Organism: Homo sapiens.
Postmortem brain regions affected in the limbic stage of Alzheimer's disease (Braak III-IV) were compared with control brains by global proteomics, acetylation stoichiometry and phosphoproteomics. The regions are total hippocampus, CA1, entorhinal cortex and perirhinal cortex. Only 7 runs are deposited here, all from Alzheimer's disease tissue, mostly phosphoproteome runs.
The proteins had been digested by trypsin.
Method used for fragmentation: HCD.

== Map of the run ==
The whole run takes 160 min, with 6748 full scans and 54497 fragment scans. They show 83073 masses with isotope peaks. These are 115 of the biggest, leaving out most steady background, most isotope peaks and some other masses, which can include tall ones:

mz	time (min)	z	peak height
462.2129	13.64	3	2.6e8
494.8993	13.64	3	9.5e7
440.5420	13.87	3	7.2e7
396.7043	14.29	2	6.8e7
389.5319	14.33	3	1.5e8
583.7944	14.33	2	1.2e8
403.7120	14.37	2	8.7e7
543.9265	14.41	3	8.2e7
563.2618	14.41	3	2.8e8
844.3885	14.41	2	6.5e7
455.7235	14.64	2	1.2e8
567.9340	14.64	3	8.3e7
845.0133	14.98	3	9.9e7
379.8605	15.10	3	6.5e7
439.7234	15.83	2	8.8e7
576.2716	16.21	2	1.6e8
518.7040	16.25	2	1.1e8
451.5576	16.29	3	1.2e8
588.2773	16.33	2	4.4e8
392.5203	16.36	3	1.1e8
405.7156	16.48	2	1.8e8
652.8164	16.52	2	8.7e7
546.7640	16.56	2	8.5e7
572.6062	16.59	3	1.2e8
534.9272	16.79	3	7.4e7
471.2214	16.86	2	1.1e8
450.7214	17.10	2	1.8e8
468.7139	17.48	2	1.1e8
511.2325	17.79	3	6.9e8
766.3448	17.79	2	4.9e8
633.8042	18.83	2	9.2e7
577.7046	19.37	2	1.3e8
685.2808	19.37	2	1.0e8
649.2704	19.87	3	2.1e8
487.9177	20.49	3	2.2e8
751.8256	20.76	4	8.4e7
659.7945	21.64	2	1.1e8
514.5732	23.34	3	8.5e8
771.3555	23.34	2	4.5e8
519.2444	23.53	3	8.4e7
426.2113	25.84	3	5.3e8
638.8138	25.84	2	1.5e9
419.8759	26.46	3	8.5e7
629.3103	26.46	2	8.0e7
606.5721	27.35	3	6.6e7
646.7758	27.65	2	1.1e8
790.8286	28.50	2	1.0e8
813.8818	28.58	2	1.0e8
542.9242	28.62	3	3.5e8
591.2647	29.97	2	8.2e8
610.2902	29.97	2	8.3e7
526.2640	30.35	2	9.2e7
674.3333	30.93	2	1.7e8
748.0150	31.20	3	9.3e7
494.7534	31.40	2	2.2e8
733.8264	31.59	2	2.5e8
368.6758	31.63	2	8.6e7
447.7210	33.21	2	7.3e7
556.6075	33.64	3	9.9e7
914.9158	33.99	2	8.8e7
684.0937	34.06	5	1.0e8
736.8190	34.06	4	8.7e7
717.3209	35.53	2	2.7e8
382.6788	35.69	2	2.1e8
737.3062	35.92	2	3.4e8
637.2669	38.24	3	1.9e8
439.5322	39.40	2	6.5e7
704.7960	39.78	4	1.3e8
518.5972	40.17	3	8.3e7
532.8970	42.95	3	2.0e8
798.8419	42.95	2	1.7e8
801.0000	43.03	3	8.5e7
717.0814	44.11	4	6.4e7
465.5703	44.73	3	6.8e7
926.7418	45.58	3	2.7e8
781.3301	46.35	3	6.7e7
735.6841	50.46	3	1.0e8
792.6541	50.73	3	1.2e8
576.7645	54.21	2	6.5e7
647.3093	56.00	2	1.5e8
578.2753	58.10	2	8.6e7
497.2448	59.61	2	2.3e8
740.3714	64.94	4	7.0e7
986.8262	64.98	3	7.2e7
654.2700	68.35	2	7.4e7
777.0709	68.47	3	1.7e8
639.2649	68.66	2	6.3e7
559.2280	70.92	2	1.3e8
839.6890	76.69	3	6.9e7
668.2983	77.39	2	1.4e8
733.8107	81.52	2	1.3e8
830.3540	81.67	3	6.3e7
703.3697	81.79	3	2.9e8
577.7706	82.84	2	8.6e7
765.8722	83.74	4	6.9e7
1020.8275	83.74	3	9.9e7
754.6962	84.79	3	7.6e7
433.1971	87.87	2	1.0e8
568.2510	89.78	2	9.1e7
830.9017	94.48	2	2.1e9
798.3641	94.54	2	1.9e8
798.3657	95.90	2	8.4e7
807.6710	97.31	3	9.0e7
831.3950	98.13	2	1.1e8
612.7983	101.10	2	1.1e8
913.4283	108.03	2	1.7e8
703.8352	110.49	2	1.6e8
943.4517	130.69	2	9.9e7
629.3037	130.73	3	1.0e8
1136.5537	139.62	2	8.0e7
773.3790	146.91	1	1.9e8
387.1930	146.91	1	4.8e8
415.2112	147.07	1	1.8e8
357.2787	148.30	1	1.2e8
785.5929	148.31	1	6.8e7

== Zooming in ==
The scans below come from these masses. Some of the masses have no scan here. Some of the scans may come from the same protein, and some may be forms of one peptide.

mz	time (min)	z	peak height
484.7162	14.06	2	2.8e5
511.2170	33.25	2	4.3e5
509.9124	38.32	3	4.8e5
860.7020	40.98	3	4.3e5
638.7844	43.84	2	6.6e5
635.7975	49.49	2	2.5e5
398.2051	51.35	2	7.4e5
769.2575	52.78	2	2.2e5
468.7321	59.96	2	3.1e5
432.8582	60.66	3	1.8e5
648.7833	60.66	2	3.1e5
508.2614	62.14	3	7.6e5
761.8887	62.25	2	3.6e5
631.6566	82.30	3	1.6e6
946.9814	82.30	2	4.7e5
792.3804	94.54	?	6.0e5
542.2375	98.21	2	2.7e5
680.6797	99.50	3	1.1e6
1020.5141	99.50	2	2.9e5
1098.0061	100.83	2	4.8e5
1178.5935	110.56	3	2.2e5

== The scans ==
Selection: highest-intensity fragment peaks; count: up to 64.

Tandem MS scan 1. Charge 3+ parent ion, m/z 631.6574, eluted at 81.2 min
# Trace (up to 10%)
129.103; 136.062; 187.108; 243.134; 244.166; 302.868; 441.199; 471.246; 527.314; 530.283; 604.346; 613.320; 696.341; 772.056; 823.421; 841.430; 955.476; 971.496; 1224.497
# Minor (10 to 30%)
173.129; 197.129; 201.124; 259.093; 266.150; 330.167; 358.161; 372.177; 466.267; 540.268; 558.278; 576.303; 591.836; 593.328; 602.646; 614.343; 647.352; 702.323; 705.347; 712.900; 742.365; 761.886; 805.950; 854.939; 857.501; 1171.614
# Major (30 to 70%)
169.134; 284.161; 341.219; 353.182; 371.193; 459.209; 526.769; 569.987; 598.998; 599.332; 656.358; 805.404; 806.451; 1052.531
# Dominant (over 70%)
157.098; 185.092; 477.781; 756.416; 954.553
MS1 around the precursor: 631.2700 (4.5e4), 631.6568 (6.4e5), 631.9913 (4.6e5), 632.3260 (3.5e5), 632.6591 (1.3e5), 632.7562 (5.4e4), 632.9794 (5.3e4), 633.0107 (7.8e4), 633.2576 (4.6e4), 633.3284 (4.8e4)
Fragment matches: 244.166 y2 | 341.219 y3 | 702.323 y6 | 955.476 y8 | 1052.531 y9 | 526.769 y9++ | 576.303 y10++ | 705.347 y12++ | 761.886 y13++ | 805.404 y14++ | 854.939 y15++ | 602.646 y16+++ | 185.092 b2 | 284.161 b3 | 371.193 b4 | 613.320 b6 | 742.365 b7 | 841.430 b8 | 129.103 y1-H2O | 604.346 y6-H3PO4 | 857.501 y8-H3PO4 | 954.553 y9-H3PO4 | 477.781 y9-H3PO4++ | 527.314 y10-H3PO4++ | 591.836 y11-H3PO4++ | 656.358 y12-H3PO4++ | 696.341 y12-H2O++ | 712.900 y13-H3PO4++ | 756.416 y14-H3PO4++ | 805.950 y15-H3PO4++ | 266.150 b3-H2O | 353.182 b4-H2O | 466.267 b5-H2O | 823.421 b8-H2O | 157.098 a2 | 598.998 precursor-H3PO4+++ | 169.134 internal PV-CO | 173.129 internal SI-CO | 187.108 internal VS | 197.129 internal PV | 201.124 internal SI | 243.134 internal IE | 259.093 internal EE | 330.167 internal SIE | 358.161 internal EEV | 372.177 internal IEE | 459.209 internal SIEE | 471.246 internal IEEV | 599.332 precursor-H3PO4+++ 13C | 806.451 y15-H3PO4++ 13C
Peptide call: SPVSIEEVPPRPPS(+79.97)PPK
Est. probability: 99%
Source protein: Solute carrier family 15 member 2 (SLC15A2, Q16348)

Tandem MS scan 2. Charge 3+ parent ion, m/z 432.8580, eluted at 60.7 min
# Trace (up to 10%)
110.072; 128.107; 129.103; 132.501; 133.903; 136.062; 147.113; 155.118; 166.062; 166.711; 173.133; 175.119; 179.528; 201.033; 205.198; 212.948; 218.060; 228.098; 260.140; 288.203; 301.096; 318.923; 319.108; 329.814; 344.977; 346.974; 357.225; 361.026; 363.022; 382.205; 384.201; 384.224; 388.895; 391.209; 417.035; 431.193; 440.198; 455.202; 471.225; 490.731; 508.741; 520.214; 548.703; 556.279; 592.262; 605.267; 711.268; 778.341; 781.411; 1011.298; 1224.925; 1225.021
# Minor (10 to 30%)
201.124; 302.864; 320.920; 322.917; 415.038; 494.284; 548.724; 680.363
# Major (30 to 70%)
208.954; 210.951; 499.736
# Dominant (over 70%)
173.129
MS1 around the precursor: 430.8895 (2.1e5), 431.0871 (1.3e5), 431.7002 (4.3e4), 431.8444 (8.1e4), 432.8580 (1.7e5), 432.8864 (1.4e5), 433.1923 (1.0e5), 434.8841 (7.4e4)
Fragment matches: 175.119 y1 | 288.203 y2 | 455.202 y3 | 592.262 y4 | 778.341 y5 | 440.198 y6++ | 520.214 y7++ | 548.724 y8++ | 605.267 y9++ | 201.124 b2 | 357.225 y3-H3PO4 | 494.284 y4-H3PO4 | 680.363 y5-H3PO4 | 781.411 y6-H3PO4 | 391.209 y6-H3PO4++ | 431.193 y6-H2O++ | 471.225 y7-H3PO4++ | 499.736 y8-H3PO4++ | 556.279 y9-H3PO4++ | 173.129 a2 | 218.060 internal GC(+57.02) | 301.096 internal GC(+57.02)T-H2O | 319.108 internal GC(+57.02)T | 110.072 imm(H)
Peptide call: SLGC(+57.02)TWHS(+79.97)LR
Est. probability: 99%
Source protein: Interferon-inducible double-stranded RNA-dependent protein kinase activator A (PRKRA, O75569)

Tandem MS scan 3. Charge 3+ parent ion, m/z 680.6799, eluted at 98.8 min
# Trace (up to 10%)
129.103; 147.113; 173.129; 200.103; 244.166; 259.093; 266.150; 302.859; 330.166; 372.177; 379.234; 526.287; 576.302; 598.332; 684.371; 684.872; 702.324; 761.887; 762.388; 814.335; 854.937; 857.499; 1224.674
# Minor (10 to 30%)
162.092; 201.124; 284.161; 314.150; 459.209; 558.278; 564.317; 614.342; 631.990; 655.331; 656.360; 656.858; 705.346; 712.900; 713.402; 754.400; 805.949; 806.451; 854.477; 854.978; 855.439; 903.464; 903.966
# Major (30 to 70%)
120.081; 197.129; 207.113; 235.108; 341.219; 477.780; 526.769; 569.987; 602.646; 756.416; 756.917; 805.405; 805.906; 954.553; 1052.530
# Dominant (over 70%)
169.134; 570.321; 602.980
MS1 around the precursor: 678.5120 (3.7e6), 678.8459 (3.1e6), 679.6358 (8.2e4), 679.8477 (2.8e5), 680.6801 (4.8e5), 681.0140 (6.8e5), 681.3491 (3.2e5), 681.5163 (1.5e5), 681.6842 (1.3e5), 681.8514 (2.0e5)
Compared with scan 1, this peptide measures about 147.07 Da heavier. The peaks in common include that scan's y9, y9++, y10++, y12++, y13++, y14++, y15++ and y16+++.
Fragment matches: 147.113 y1 | 244.166 y2 | 341.219 y3 | 702.324 y6 | 1052.530 y9 | 526.769 y9++ | 576.302 y10++ | 705.346 y12++ | 761.887 y13++ | 805.405 y14++ | 854.937 y15++ | 903.464 y16++ | 602.646 y16+++ | 235.108 b2 | 129.103 y1-H2O | 857.499 y8-H3PO4 | 954.553 y9-H3PO4 | 477.780 y9-H3PO4++ | 656.360 y12-H3PO4++ | 712.900 y13-H3PO4++ | 756.416 y14-H3PO4++ | 805.949 y15-H3PO4++ | 854.477 y16-H3PO4++ | 314.150 b3-H2O | 207.113 a2 | 266.150 internal SPV-H2O | 284.161 internal SPV | 330.166 internal SIE | 372.177 internal IEE | 459.209 internal SIEE | 526.287 internal PVSIE | 655.331 internal PVSIEE | 120.081 imm(F) | 602.980 y16+++ 13C | 656.858 y12-H3PO4++ 13C | 713.402 y13-H3PO4++ 13C | 756.917 y14-H3PO4++ 13C | 762.388 y13++ 13C | 805.906 y14++ 13C | 806.451 y15-H3PO4++ 13C | 855.439 y15++ 13C | 903.966 y16++ 13C
Peptide call: FSPVSIEEVPPRPPS(+79.97)PPK
Est. probability: 99%
Source protein: Solute carrier family 15 member 2 (SLC15A2, Q16348)

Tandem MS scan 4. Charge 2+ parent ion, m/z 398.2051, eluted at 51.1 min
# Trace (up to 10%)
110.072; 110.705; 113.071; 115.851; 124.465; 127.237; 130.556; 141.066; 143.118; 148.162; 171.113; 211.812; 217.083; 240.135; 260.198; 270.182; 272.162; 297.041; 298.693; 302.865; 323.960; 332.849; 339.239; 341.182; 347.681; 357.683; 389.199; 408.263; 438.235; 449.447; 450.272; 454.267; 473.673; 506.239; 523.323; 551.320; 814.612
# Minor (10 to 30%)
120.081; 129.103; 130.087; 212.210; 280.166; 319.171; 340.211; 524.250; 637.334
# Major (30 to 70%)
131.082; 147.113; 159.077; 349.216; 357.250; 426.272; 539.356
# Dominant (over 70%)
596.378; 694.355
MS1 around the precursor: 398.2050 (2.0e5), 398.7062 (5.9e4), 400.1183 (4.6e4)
Fragment matches: 147.113 y1 | 260.198 y2 | 357.250 y3 | 524.250 y4 | 637.334 y5 | 319.171 y5++ | 694.355 y6 | 347.681 y6++ | 159.077 b2 | 272.162 b3 | 129.103 y1-H2O | 130.087 y1-NH3 | 339.239 y3-H2O | 426.272 y4-H3PO4 | 506.239 y4-H2O | 539.356 y5-H3PO4 | 270.182 y5-H3PO4++ | 596.378 y6-H3PO4 | 298.693 y6-H3PO4++ | 141.066 b2-H2O | 341.182 b4-H3PO4 | 438.235 b5-H3PO4 | 551.320 b6-H3PO4 | 131.082 a2 | 349.216 precursor-H3PO4++ | 389.199 precursor-H2O++ | 143.118 internal GL-CO | 171.113 internal GL
Peptide call: TGLS(+79.97)PLK
Est. probability: 99%
Source protein: CDGSH iron-sulfur domain-containing protein 3, mitochondrial (CISD3, P0C7P0)

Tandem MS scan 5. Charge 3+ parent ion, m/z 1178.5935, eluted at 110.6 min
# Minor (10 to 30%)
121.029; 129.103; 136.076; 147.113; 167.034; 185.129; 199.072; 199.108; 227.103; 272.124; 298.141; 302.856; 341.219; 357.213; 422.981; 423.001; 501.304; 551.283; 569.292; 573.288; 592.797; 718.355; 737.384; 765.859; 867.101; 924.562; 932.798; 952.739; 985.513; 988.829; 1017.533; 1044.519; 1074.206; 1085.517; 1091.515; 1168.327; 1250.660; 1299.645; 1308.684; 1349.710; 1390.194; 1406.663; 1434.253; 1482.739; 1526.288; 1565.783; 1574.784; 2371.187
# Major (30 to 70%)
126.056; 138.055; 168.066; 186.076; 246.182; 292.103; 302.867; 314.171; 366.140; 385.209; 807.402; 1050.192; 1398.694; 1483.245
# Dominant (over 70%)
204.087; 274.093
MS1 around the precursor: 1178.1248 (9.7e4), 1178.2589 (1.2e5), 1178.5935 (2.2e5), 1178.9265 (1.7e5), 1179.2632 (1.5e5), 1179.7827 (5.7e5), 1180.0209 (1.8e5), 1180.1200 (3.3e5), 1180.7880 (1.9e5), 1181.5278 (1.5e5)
Fragment matches: 147.113 y1 | 501.304 y5 | 924.562 y9 | 1299.645 y25++ | 1398.694 y27++ | 1482.739 y29++ | 1574.784 y31++ | 185.129 b2 | 314.171 b3 | 385.209 b4 | 569.292 b6 | 737.384 b8 | 129.103 y1-H2O | 1250.660 y25-H3PO4++ | 1349.710 y27-H3PO4++ | 1390.194 y27-NH3++ | 1565.783 y31-H2O++ | 551.283 b6-H2O | 357.213 a4 | 272.124 internal AEA | 298.141 internal EAP | 1483.245 y29++ 13C
Peptide call: LAEAPSPAPTPSPTPVEDLGPQTSTS(+79.97)PGRLPLSGK isolated at M+1
Est. probability: 60%
Alternatives: LAEAPSPAPTPSPTPVEDLGPQTS(+79.97)TSPGRLPLSGK isolated at M+1 (10%); LAEAPSPAPTPSPTPVEDLGPQTST(+79.97)SPGRLPLSGK isolated at M+1 (10%)
Positional isomers that this scan does not fully resolve.
Source protein: Protein scribble homolog (SCRIB, Q14160), if the peptide is right

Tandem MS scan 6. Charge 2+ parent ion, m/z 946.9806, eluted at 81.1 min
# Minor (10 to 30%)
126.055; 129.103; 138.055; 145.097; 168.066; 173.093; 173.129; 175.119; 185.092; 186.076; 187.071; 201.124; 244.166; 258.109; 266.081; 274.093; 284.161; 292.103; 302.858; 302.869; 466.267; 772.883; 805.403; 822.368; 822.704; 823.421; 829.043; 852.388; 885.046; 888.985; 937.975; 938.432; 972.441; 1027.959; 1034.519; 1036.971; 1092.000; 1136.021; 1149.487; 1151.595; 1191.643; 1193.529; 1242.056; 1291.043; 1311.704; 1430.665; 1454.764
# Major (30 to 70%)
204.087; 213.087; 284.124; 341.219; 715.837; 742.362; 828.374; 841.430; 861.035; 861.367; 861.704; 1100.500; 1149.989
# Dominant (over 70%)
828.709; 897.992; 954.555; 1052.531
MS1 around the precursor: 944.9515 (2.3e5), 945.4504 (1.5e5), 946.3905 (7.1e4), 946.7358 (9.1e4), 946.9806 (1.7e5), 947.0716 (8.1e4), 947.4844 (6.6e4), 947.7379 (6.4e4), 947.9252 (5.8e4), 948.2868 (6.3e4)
Same neutral mass as scan 1, in a different charge state and at about the same time. Recurring here: that scan's b2, b3, b7, b8, y2, y3, y9 and y14++.
Fragment matches: 244.166 y2 | 341.219 y3 | 1052.531 y9 | 1151.595 y10 | 805.403 y14++ | 185.092 b2 | 284.161 b3 | 742.362 b7 | 841.430 b8 | 1191.643 b11 | 129.103 y1-H2O | 954.555 y9-H3PO4 | 1034.519 y9-H2O | 1311.704 y12-H3PO4 | 466.267 b5-H2O | 823.421 b8-H2O | 1454.764 b14-H3PO4 | 897.992 precursor-H3PO4++ | 937.975 precursor-H2O++
Peptide call: SPVSIEEVPPRPPS(+79.97)PPK
Est. probability: 99%
Source protein: Solute carrier family 15 member 2 (SLC15A2, Q16348)

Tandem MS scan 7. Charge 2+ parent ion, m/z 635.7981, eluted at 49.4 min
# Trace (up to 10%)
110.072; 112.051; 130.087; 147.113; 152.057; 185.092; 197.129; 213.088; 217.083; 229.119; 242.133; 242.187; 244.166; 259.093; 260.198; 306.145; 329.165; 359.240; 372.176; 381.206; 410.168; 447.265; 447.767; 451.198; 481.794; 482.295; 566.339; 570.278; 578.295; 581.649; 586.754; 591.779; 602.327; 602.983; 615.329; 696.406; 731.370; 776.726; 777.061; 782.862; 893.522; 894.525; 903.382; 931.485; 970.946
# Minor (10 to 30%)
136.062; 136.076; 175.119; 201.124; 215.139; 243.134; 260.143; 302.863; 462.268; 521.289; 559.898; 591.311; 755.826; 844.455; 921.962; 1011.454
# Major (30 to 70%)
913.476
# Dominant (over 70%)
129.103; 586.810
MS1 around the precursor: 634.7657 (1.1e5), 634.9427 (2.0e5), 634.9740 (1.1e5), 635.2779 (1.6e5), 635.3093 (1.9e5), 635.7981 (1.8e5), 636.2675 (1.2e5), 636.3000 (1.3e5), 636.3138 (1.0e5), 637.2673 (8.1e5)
Fragment matches: 175.119 y1 | 359.240 y3 | 602.327 y5 | 731.370 y6 | 844.455 y7 | 1011.454 y8 | 570.278 y9++ | 260.143 b2 | 913.476 y8-H3PO4 | 521.289 y9-H3PO4++ | 242.133 b2-H2O | 329.165 b3-H3PO4 | 586.810 precursor-H3PO4++
Peptide call: MKS(+79.97)LEQDALR
Est. probability: 99%
Source protein: Protein scribble homolog (SCRIB, Q14160)

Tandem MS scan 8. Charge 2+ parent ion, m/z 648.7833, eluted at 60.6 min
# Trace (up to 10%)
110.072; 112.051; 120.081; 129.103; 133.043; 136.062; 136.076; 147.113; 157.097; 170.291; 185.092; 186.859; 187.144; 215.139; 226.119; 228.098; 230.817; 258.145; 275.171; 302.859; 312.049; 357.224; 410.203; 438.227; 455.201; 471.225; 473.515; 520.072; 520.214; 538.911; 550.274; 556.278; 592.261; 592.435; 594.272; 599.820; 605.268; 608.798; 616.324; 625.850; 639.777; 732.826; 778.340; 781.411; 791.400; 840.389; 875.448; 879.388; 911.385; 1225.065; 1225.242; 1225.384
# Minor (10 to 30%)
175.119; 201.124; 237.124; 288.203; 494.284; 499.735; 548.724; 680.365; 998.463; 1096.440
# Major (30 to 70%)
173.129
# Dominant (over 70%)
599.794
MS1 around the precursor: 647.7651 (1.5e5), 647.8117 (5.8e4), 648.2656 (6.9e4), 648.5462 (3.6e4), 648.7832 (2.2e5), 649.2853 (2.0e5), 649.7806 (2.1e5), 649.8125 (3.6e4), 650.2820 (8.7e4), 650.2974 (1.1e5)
Same neutral mass as scan 2, in a different charge state and at about the same time. Recurring here: that scan's y1, y2, y3, y4, y5, y7++, y8++ and y9++.
Fragment matches: 175.119 y1 | 288.203 y2 | 455.201 y3 | 592.261 y4 | 778.340 y5 | 879.388 y6 | 520.214 y7++ | 1096.440 y8 | 548.724 y8++ | 605.268 y9++ | 201.124 b2 | 258.145 b3 | 357.224 y3-H3PO4 | 494.284 y4-H3PO4 | 680.365 y5-H3PO4 | 781.411 y6-H3PO4 | 471.225 y7-H3PO4++ | 998.463 y8-H3PO4 | 499.735 y8-H3PO4++ | 556.278 y9-H3PO4++ | 911.385 b8-H3PO4 | 173.129 a2 | 599.794 precursor-H3PO4++ | 639.777 precursor-H2O++ | 110.072 imm(H) | 133.043 imm(C(cam))
Peptide call: SLGC(+57.02)TWHS(+79.97)LR
Est. probability: 99%
Source protein: Interferon-inducible double-stranded RNA-dependent protein kinase activator A (PRKRA, O75569)

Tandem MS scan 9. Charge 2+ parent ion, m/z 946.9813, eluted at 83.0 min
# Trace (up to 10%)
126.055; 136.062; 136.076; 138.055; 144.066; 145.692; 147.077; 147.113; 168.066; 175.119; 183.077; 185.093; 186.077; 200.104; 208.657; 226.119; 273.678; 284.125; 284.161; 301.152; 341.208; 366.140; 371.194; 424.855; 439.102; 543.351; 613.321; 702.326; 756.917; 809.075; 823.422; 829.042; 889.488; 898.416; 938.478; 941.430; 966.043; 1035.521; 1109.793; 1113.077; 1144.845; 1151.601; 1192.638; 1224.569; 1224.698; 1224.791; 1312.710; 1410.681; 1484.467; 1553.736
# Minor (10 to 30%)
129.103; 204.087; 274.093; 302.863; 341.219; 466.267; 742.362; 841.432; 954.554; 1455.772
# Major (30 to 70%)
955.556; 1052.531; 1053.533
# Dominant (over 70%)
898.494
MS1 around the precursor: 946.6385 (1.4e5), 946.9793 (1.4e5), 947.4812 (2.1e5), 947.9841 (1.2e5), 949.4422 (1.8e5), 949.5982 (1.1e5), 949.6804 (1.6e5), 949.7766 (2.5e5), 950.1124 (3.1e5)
Same precursor as scan 6, but 2 min later. The peaks in common include that scan's b2, b3, b7, b8, y3, y9 and y10.
Fragment matches: 147.113 y1 | 341.219 y3 | 702.326 y6 | 1052.531 y9 | 1151.601 y10 | 185.093 b2 | 284.161 b3 | 371.194 b4 | 613.321 b6 | 742.362 b7 | 841.432 b8 | 938.478 b9 | 129.103 y1-H2O | 954.554 y9-H3PO4 | 466.267 b5-H2O | 823.422 b8-H2O | 1053.533 y9 13C
Peptide call: SPVSIEEVPPRPPS(+79.97)PPK
Est. probability: 99%
Source protein: Solute carrier family 15 member 2 (SLC15A2, Q16348)

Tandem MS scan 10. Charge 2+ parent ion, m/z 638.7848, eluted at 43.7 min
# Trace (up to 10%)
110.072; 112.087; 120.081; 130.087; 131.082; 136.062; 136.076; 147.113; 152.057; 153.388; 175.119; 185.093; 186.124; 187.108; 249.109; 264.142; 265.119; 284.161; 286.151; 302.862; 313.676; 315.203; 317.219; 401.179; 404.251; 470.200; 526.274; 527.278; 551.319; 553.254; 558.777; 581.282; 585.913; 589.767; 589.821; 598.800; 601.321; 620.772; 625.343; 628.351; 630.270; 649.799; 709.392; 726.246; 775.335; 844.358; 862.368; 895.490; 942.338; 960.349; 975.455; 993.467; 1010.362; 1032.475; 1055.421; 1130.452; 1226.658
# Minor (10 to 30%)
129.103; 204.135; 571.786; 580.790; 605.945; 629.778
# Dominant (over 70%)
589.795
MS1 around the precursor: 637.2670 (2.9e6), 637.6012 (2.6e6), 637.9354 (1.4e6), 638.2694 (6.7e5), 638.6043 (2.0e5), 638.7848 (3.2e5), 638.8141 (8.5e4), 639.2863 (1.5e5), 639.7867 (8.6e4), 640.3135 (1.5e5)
Fragment matches: 147.113 y1 | 204.135 y2 | 317.219 y3 | 404.251 y4 | 551.319 y5 | 709.392 y7 | 286.151 b2 | 401.179 b3 | 726.246 b6 | 960.349 b8 | 1130.452 b10 | 129.103 y1-H2O | 130.087 y1-NH3 | 186.124 y2-H2O | 187.108 y2-NH3 | 470.200 b4-H3PO4 | 775.335 b7-H3PO4 | 862.368 b8-H3PO4 | 942.338 b8-H2O | 975.455 b9-H3PO4 | 1055.421 b9-H2O | 1032.475 b10-H3PO4 | 589.795 precursor-H3PO4++ | 629.778 precursor-H2O++ | 630.270 precursor-NH3++ | 112.087 imm(R-NH3) | 120.081 imm(F)
Peptide call: REDS(+79.97)GTFSLGK
Est. probability: 98%
Source protein: Interferon-inducible double-stranded RNA-dependent protein kinase activator A (PRKRA, O75569)

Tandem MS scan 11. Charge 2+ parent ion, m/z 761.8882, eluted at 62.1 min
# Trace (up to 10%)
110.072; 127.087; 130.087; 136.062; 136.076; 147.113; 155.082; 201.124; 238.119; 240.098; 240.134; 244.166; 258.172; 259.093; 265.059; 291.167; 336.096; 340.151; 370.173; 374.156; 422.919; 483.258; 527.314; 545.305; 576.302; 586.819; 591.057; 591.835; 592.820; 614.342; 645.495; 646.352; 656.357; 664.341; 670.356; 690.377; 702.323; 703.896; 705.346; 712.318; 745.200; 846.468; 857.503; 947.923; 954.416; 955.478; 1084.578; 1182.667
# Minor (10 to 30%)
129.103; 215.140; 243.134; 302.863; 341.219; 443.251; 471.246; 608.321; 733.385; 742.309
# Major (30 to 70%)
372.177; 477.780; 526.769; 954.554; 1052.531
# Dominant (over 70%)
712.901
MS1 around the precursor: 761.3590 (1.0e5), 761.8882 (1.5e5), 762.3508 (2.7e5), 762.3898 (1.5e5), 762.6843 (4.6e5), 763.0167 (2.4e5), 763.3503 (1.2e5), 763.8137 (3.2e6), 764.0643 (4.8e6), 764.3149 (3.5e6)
Against scan 6, this peptide measures about 370.18 Da lighter. Shared peaks include that scan's y2, y3 and y9. Moved by the same mass: scan 6's b7 to 372.177 (b3 here), b8 to 471.246 (b4 here).
Fragment matches: 147.113 y1 | 244.166 y2 | 341.219 y3 | 702.323 y6 | 955.478 y8 | 1052.531 y9 | 526.769 y9++ | 576.302 y10++ | 705.346 y12++ | 243.134 b2 | 372.177 b3 | 471.246 b4 | 129.103 y1-H2O | 130.087 y1-NH3 | 857.503 y8-H3PO4 | 954.554 y9-H3PO4 | 477.780 y9-H3PO4++ | 527.314 y10-H3PO4++ | 1182.667 y11-H3PO4 | 591.835 y11-H3PO4++ | 656.357 y12-H3PO4++ | 1084.578 b10-H3PO4 | 215.140 a2 | 443.251 a4 | 712.901 precursor-H3PO4++ | 259.093 internal EE | 265.059 internal PS(+79.97) | 712.318 internal PPRPPS(+79.97)
Peptide call: IEEVPPRPPS(+79.97)PPK
Est. probability: 99%
Source protein: Solute carrier family 15 member 2 (SLC15A2, Q16348)

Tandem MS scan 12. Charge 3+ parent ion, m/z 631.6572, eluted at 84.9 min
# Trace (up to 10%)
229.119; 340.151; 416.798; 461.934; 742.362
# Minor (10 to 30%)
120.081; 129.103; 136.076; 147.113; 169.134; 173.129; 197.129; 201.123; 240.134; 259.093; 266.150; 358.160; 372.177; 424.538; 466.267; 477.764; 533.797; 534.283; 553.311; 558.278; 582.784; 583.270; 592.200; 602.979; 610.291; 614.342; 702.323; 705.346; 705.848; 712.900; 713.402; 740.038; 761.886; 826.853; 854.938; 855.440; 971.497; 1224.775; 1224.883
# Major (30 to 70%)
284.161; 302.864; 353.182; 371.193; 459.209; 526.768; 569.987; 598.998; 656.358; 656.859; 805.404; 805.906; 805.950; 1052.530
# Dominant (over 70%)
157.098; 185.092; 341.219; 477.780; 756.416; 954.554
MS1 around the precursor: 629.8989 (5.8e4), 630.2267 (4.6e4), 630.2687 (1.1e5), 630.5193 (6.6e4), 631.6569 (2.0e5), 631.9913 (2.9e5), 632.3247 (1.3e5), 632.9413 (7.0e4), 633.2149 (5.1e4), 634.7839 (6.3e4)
The same precursor as scan 1, but 4 min later. The peaks in common include that scan's y3, y6, y9, y9++, y12++, y13++, y14++ and y15++.
Fragment matches: 147.113 y1 | 341.219 y3 | 702.323 y6 | 1052.530 y9 | 526.768 y9++ | 705.346 y12++ | 761.886 y13++ | 805.404 y14++ | 854.938 y15++ | 185.092 b2 | 284.161 b3 | 371.193 b4 | 742.362 b7 | 129.103 y1-H2O | 954.554 y9-H3PO4 | 477.780 y9-H3PO4++ | 656.358 y12-H3PO4++ | 712.900 y13-H3PO4++ | 756.416 y14-H3PO4++ | 805.950 y15-H3PO4++ | 266.150 b3-H2O | 353.182 b4-H2O | 466.267 b5-H2O | 157.098 a2 | 598.998 precursor-H3PO4+++ | 169.134 internal PV-CO | 173.129 internal SI-CO | 197.129 internal PV | 201.123 internal SI | 229.119 internal EV | 259.093 internal EE | 340.151 internal EEV-H2O | 358.160 internal EEV | 372.177 internal IEE | 459.209 internal SIEE | 656.859 y12-H3PO4++ 13C | 705.848 y12++ 13C | 805.906 y14++ 13C | 855.440 y15++ 13C
Peptide call: SPVSIEEVPPRPPS(+79.97)PPK
Est. probability: 99%
Source protein: Solute carrier family 15 member 2 (SLC15A2, Q16348)

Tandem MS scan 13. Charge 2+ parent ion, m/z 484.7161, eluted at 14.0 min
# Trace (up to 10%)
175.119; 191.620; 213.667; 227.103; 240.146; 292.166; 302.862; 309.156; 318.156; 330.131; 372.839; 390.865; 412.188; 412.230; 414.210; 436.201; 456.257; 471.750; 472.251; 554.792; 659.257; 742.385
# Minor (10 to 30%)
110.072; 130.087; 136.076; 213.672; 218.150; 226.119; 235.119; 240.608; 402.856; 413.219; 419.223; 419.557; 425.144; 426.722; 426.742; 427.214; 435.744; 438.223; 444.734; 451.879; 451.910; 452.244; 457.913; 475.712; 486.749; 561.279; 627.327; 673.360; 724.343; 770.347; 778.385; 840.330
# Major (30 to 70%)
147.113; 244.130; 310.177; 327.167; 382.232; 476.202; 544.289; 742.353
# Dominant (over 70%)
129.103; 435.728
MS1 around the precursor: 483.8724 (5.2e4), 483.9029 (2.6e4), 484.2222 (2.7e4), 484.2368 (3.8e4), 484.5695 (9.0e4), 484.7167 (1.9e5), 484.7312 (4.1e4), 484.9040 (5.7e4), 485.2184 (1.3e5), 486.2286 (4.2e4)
Fragment matches: 147.113 y1 | 310.177 y2 | 544.289 y4 | 840.330 y6 | 244.130 b2 | 425.144 b3 | 659.257 b5 | 330.131 b5++ | 129.103 y1-H2O | 130.087 y1-NH3 | 292.166 y2-H2O | 627.327 y5-H3PO4 | 742.353 y6-H3PO4 | 226.119 b2-H2O | 227.103 b2-NH3 | 327.167 b3-H3PO4 | 561.279 b5-H3PO4 | 724.343 b6-H3PO4 | 435.728 precursor-H3PO4++ | 475.712 precursor-H2O++ | 476.202 precursor-NH3++ | 235.119 internal PH | 110.072 imm(H) | 136.076 imm(Y)
Peptide call: KDT(+79.97)PHYK
Est. probability: 99%
Source protein: Protein scribble homolog (SCRIB, Q14160)

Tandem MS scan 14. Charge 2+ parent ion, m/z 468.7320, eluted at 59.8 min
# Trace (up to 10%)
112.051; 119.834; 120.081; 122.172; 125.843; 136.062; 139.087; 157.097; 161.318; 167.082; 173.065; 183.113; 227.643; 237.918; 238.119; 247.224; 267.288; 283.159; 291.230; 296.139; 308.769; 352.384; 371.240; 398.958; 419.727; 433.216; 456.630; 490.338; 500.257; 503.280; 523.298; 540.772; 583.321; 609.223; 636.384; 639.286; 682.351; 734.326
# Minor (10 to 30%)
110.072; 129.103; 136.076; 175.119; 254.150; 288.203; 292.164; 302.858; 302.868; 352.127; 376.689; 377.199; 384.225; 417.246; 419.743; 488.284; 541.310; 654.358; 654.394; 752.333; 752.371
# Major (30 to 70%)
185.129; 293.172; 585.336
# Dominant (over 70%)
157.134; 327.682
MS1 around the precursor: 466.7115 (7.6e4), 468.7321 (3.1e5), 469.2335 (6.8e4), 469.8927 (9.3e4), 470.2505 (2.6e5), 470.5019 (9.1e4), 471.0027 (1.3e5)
Fragment matches: 175.119 y1 | 288.203 y2 | 417.246 y3 | 488.284 y4 | 585.336 y5 | 293.172 y5++ | 752.333 y6 | 433.216 y7++ | 185.129 b2 | 352.127 b3 | 654.358 y6-H3PO4 | 734.326 y6-H2O | 327.682 y6-H3PO4++ | 384.225 y7-H3PO4++ | 254.150 b3-H3PO4 | 157.134 a2 | 419.743 precursor-H3PO4++
Peptide call: ALS(+79.97)PAELR
Est. probability: 99%
Source protein: Protein scribble homolog (SCRIB, Q14160)

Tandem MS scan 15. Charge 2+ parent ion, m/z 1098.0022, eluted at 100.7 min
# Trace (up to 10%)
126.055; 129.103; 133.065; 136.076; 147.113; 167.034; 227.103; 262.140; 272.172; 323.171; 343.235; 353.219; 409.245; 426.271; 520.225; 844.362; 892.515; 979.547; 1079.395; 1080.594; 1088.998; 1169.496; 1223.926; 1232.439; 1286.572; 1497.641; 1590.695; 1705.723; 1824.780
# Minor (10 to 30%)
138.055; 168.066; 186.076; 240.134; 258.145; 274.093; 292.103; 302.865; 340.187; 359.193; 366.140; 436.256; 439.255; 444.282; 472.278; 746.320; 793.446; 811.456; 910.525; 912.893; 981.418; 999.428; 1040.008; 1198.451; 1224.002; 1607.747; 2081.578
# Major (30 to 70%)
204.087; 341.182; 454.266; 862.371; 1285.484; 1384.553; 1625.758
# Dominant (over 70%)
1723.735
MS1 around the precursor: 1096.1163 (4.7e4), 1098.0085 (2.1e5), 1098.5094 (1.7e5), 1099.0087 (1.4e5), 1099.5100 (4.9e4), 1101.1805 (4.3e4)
Fragment matches: 147.113 y1 | 262.140 y2 | 520.225 y4 | 746.320 y6 | 1198.451 y10 | 1285.484 y11 | 1384.553 y12 | 1497.641 y13 | 1723.735 y15 | 862.371 y15++ | 1824.780 y16 | 912.893 y16++ | 258.145 b3 | 472.278 b5 | 811.456 b8 | 910.525 b9 | 129.103 y1-H2O | 999.428 y9-H3PO4 | 1079.395 y9-H2O | 1286.572 y12-H3PO4 | 1625.758 y15-H3PO4 | 1705.723 y15-H2O | 240.134 b3-H2O | 353.219 b4-H2O | 454.266 b5-H2O | 793.446 b8-H2O | 892.515 b9-H2O | 979.547 b10-H2O | 1080.594 b11-H2O | 444.282 a5 | 1088.998 precursor-H2O++ | 227.103 internal PE | 340.187 internal PEI | 359.193 internal GSLT | 439.255 internal PEIV
Peptide call: LGSLTPEIVSTPSS(+79.97)PEEEDK
Est. probability: 80%
Alternatives: LGSLTPEIVSTPS(+79.97)SPEEEDK (20%)
Positional isomers that this scan does not fully resolve.
Source protein: UBX domain-containing protein 2B (UBXN2B, Q14CS0)

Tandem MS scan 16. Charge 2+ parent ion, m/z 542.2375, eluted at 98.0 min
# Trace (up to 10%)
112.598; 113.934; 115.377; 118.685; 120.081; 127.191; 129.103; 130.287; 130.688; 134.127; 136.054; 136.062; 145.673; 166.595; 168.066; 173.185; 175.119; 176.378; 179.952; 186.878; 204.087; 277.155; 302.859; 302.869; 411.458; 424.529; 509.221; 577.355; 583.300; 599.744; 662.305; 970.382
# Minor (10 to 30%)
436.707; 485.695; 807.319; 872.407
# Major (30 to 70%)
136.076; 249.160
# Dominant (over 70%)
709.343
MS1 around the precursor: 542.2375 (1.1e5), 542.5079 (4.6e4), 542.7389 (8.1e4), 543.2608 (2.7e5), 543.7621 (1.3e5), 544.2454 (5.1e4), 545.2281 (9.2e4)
Fragment matches: 175.119 y1 | 583.300 y4 | 807.319 y6 | 970.382 y7 | 485.695 y7++ | 277.155 b2 | 709.343 y6-H3PO4 | 872.407 y7-H3PO4 | 436.707 y7-H3PO4++ | 249.160 a2 | 120.081 imm(F) | 136.076 imm(Y)
Peptide call: LYGS(+79.97)FNFR
Est. probability: 98%
Source protein: Transmembrane protein 74 (TMEM74, Q96NL1)

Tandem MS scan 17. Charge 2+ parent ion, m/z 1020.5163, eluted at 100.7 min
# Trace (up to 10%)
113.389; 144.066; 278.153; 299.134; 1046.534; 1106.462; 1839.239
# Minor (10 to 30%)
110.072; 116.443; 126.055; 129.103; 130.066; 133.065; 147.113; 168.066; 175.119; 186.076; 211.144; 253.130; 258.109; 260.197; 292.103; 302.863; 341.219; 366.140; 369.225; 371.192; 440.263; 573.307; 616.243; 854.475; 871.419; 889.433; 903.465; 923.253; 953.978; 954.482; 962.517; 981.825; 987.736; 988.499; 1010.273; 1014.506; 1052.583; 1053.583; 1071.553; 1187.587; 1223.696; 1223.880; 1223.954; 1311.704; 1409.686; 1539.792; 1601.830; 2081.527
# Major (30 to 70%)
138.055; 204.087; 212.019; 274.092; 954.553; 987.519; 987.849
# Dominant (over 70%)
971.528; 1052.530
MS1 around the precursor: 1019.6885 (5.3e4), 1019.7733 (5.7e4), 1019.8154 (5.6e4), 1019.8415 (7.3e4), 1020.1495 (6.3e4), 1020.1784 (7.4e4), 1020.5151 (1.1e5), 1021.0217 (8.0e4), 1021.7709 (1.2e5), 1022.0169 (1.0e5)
Same neutral mass as scan 3, in a different charge state, but 2 min later. Recurring here: that scan's y1, y3, y9 and y16++.
Fragment matches: 147.113 y1 | 341.219 y3 | 1052.530 y9 | 1409.686 y12 | 903.465 y16++ | 889.433 b8 | 988.499 b9 | 129.103 y1-H2O | 954.553 y9-H3PO4 | 1311.704 y12-H3PO4 | 854.475 y16-H3PO4++ | 871.419 b8-H2O | 1601.830 b15-H3PO4 | 971.528 precursor-H3PO4++ | 371.192 internal SPVS
Peptide call: FSPVSIEEVPPRPPS(+79.97)PPK
Est. probability: 90%
Source protein: Solute carrier family 15 member 2 (SLC15A2, Q16348)

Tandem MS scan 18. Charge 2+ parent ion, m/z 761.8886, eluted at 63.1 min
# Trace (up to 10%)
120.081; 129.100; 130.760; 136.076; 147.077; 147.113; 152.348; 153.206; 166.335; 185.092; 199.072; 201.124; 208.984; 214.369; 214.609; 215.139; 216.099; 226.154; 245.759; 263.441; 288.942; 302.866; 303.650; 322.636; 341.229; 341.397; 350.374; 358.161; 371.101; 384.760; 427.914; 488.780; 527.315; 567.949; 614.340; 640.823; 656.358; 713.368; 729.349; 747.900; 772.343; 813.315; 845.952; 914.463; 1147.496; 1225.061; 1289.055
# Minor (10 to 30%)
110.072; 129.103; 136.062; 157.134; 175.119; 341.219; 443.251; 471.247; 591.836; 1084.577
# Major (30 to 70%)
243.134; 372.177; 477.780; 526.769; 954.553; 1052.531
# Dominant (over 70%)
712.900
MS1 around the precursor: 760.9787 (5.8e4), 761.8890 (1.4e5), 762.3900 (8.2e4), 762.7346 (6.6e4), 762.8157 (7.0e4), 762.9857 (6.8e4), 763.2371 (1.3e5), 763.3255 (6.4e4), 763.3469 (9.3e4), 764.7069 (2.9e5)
Same precursor as scan 11. Recurring here: scan 11's b2, b3, b4, y1, y3, y9 and y9++.
Fragment matches: 147.113 y1 | 341.219 y3 | 1052.531 y9 | 526.769 y9++ | 640.823 y11++ | 243.134 b2 | 372.177 b3 | 471.247 b4 | 129.103 y1-H2O | 226.154 y2-H2O | 954.553 y9-H3PO4 | 477.780 y9-H3PO4++ | 527.315 y10-H3PO4++ | 591.836 y11-H3PO4++ | 656.358 y12-H3PO4++ | 1084.577 b10-H3PO4 | 215.139 a2 | 443.251 a4 | 712.900 precursor-H3PO4++ | 358.161 internal EEV
Peptide call: IEEVPPRPPS(+79.97)PPK
Est. probability: 99%
Source protein: Solute carrier family 15 member 2 (SLC15A2, Q16348)

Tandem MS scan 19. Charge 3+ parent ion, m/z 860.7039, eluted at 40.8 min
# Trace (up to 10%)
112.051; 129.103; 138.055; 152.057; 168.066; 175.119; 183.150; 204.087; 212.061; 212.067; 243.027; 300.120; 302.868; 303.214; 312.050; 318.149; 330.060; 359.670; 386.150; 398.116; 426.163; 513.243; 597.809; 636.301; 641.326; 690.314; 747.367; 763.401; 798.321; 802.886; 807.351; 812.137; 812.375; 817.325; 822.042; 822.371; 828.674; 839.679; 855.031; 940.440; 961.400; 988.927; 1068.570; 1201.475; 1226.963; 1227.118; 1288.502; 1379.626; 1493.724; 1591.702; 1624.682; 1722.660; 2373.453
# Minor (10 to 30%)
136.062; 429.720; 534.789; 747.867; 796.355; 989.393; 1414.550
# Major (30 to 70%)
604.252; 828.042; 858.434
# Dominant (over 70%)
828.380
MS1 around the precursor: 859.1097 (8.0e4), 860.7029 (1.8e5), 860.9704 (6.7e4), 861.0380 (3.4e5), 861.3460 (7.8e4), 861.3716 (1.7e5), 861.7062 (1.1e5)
Fragment matches: 175.119 y1 | 303.214 y2 | 858.434 y7 | 429.720 y7++ | 1068.570 y9 | 534.789 y9++ | 1379.626 y12 | 690.314 y12++ | 1591.702 y14 | 796.355 y14++ | 988.927 y17++ | 604.252 b5 | 989.393 b8 | 1201.475 b10 | 1288.502 b11 | 1722.660 b15 | 597.809 y11-H3PO4++ | 641.326 y12-H3PO4++ | 1493.724 y14-H3PO4 | 747.367 y14-H3PO4++ | 1414.550 b13-H3PO4 | 1624.682 b15-H3PO4 | 961.400 a8 | 828.042 precursor-H3PO4+++ | 855.031 precursor-NH3+++ | 300.120 internal PDS | 386.150 internal PC(+57.02)Q | 747.867 y14-H3PO4++ 13C | 828.380 precursor-H3PO4+++ 13C
Peptide call: RSEAC(+57.02)PC(+57.02)QPDSGS(+79.97)PLPAEEEKR
Est. probability: 90%
Source protein: Protein scribble homolog (SCRIB, Q14160)

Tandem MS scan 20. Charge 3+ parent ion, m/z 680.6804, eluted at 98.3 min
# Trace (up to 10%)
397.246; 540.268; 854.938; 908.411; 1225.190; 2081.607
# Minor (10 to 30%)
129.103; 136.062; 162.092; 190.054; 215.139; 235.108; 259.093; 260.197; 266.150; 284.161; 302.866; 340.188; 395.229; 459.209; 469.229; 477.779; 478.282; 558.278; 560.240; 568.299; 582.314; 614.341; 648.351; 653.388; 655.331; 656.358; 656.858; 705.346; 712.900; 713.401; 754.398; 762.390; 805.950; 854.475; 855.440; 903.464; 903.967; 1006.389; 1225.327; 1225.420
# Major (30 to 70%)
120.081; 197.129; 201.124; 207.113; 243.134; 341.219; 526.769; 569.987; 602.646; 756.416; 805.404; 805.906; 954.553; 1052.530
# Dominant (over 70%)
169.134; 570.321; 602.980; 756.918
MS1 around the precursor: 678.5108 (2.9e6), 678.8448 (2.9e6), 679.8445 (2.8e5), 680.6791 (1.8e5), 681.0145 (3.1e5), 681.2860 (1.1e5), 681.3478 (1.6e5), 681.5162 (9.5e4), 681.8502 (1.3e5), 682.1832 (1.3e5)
The same neutral mass as scan 17, at another charge, but 2 min earlier. Shared peaks include scan 17's y3, y9 and y16++.
Fragment matches: 341.219 y3 | 1052.530 y9 | 526.769 y9++ | 705.346 y12++ | 805.404 y14++ | 854.938 y15++ | 903.464 y16++ | 602.646 y16+++ | 235.108 b2 | 129.103 y1-H2O | 954.553 y9-H3PO4 | 477.779 y9-H3PO4++ | 656.358 y12-H3PO4++ | 712.900 y13-H3PO4++ | 756.416 y14-H3PO4++ | 805.950 y15-H3PO4++ | 854.475 y16-H3PO4++ | 207.113 a2 | 266.150 internal SPV-H2O | 284.161 internal SPV | 397.246 internal PVSI | 459.209 internal SIEE | 655.331 internal PVSIEE | 120.081 imm(F) | 602.980 y16+++ 13C | 656.858 y12-H3PO4++ 13C | 713.401 y13-H3PO4++ 13C | 756.918 y14-H3PO4++ 13C | 805.906 y14++ 13C | 855.440 y15++ 13C | 903.967 y16++ 13C
Peptide call: FSPVSIEEVPPRPPS(+79.97)PPK
Est. probability: 90%
Source protein: Solute carrier family 15 member 2 (SLC15A2, Q16348)

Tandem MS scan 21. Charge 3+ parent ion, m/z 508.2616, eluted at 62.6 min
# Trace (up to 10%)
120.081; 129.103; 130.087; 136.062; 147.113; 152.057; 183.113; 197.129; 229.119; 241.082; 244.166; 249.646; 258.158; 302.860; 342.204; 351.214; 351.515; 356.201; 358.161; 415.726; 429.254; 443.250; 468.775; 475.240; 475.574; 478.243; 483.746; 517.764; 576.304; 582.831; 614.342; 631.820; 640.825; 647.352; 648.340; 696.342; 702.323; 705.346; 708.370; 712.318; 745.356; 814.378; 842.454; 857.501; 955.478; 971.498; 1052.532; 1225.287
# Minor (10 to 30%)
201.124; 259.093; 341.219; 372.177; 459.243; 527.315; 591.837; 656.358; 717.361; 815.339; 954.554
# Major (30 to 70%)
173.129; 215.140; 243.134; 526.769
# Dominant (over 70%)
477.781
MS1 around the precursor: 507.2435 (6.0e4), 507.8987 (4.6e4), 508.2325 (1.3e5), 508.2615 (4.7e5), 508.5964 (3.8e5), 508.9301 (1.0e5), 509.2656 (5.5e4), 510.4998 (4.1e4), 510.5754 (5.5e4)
Same neutral mass as scan 18, at another charge. Shared peaks include scan 18's b2, b3, y1, y3, y9, y9++ and y11++.
Fragment matches: 147.113 y1 | 244.166 y2 | 341.219 y3 | 702.323 y6 | 955.478 y8 | 478.243 y8++ | 1052.532 y9 | 526.769 y9++ | 576.304 y10++ | 640.825 y11++ | 705.346 y12++ | 243.134 b2 | 372.177 b3 | 129.103 y1-H2O | 130.087 y1-NH3 | 857.501 y8-H3PO4 | 429.254 y8-H3PO4++ | 954.554 y9-H3PO4 | 477.781 y9-H3PO4++ | 517.764 y9-H2O++ | 527.315 y10-H3PO4++ | 591.837 y11-H3PO4++ | 631.820 y11-H2O++ | 656.358 y12-H3PO4++ | 696.342 y12-H2O++ | 215.140 a2 | 197.129 internal VP | 201.124 internal EV-CO | 229.119 internal EV | 241.082 internal EE-H2O | 259.093 internal EE | 351.214 internal PPR | 358.161 internal EEV | 712.318 internal PPRPPS(+79.97)
Peptide call: IEEVPPRPPS(+79.97)PPK
Est. probability: 99%
Source protein: Solute carrier family 15 member 2 (SLC15A2, Q16348)

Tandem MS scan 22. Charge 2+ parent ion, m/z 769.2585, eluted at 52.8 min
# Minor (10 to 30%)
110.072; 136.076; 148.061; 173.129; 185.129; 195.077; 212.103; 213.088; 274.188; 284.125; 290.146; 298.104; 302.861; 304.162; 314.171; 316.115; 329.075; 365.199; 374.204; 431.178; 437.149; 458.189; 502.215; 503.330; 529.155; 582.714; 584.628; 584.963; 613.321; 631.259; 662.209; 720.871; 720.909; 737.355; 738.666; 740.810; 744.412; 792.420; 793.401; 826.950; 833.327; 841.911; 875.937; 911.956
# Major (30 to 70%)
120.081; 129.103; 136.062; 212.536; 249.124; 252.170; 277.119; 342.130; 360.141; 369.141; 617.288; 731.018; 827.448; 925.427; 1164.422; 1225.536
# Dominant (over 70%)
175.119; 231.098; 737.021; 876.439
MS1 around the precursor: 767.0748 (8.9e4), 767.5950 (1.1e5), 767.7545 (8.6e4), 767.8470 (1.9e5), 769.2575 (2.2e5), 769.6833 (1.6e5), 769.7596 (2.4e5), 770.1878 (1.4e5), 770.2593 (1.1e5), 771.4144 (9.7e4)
Fragment matches: 148.061 y1 | 329.075 y2 | 529.155 y4 | 277.119 b2 | 437.149 b3 | 231.098 y2-H3PO4 | 360.141 y3-H3PO4 | 431.178 y4-H3PO4 | 502.215 y5-H3PO4 | 631.259 y6-H3PO4 | 249.124 a2 | 298.104 internal EGE-H2O | 316.115 internal EGE | 120.081 imm(F)
Peptide call: FEC(+57.02)GEGEEAAET(+79.97)E
Est. probability: 99%
Source protein: Elongation factor Ts, mitochondrial (TSFM, P43897)

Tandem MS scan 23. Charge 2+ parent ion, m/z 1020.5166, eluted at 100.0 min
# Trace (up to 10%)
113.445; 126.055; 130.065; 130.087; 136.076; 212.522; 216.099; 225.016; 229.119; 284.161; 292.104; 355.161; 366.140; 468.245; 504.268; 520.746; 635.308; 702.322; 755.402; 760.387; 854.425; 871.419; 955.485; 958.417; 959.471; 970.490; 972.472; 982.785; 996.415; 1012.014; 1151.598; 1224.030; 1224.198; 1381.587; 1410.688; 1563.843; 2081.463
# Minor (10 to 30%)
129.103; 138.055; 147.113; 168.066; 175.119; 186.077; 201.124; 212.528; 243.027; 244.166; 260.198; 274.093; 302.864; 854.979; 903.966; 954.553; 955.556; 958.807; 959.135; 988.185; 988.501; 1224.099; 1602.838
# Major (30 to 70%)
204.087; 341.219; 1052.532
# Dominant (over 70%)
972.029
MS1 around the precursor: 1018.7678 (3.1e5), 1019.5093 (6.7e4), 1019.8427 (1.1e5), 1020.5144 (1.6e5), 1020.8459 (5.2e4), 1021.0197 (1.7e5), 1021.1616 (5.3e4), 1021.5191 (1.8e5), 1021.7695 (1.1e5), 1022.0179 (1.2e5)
Same precursor as scan 17. Recurring here: scan 17's b9, y1, y3 and y9.
Fragment matches: 147.113 y1 | 244.166 y2 | 341.219 y3 | 702.322 y6 | 955.485 y8 | 1052.532 y9 | 1151.598 y10 | 760.387 b7 | 988.501 b9 | 129.103 y1-H2O | 130.087 y1-NH3 | 954.553 y9-H3PO4 | 871.419 b8-H2O | 970.490 b9-H2O | 284.161 internal SPV | 955.556 y9-H3PO4 13C
Peptide call: FSPVSIEEVPPRPPS(+79.97)PPK
Est. probability: 90%
Source protein: Solute carrier family 15 member 2 (SLC15A2, Q16348)

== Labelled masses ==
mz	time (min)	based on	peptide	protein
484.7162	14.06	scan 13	KDT(+79.97)PHYK	SCRIB
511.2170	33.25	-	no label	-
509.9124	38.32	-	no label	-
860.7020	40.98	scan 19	RSEAC(+57.02)PC(+57.02)QPDSGS(+79.97)PLPAEEEKR	SCRIB
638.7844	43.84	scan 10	REDS(+79.97)GTFSLGK	PRKRA
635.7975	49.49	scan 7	MKS(+79.97)LEQDALR	SCRIB
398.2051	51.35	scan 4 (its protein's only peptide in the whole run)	TGLS(+79.97)PLK	CISD3 (rests on one peptide)
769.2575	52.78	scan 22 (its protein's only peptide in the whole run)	FEC(+57.02)GEGEEAAET(+79.97)E	TSFM (rests on one peptide)
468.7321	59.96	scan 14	ALS(+79.97)PAELR	SCRIB
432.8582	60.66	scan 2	SLGC(+57.02)TWHS(+79.97)LR	PRKRA
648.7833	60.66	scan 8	SLGC(+57.02)TWHS(+79.97)LR	PRKRA
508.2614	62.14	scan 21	IEEVPPRPPS(+79.97)PPK	SLC15A2
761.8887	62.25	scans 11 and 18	IEEVPPRPPS(+79.97)PPK	SLC15A2
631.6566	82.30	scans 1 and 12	SPVSIEEVPPRPPS(+79.97)PPK	SLC15A2
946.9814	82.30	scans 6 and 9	SPVSIEEVPPRPPS(+79.97)PPK	SLC15A2
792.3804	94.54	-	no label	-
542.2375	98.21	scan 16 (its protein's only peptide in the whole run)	LYGS(+79.97)FNFR	TMEM74 (rests on one peptide)
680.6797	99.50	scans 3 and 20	FSPVSIEEVPPRPPS(+79.97)PPK	SLC15A2
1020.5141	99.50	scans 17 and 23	FSPVSIEEVPPRPPS(+79.97)PPK	SLC15A2
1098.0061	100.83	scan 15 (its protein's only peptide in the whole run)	LGSLTPEIVSTPSS(+79.97)PEEEDK (site uncertain)	UBXN2B (rests on one peptide)
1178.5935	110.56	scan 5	LAEAPSPAPTPSPTPVEDLGPQTSTS(+79.97)PGRLPLSGK isolated at M+1 (uncertain)	SCRIB, if the peptide is right

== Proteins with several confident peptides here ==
- Scans 1, 3, 6, 9, 11, 12, 17, 18, 20, 21 and 23: 3 peptides of Solute carrier family 15 member 2 (SLC15A2, Q16348). These scans cover residues 14-31 of its 729 residues.
- Scans 2, 8 and 10: 2 peptides of Interferon-inducible double-stranded RNA-dependent protein kinase activator A (PRKRA, O75569). These scans cover residues 15-25 and 210-219 of its 313 residues.
- Scans 7, 13, 14 and 19: 4 peptides of Protein scribble homolog (SCRIB, Q14160). These scans cover residues 492-513, 605-611, 1484-1491 and 1506-1515 of its 1655 residues. Scan 5 may belong here too.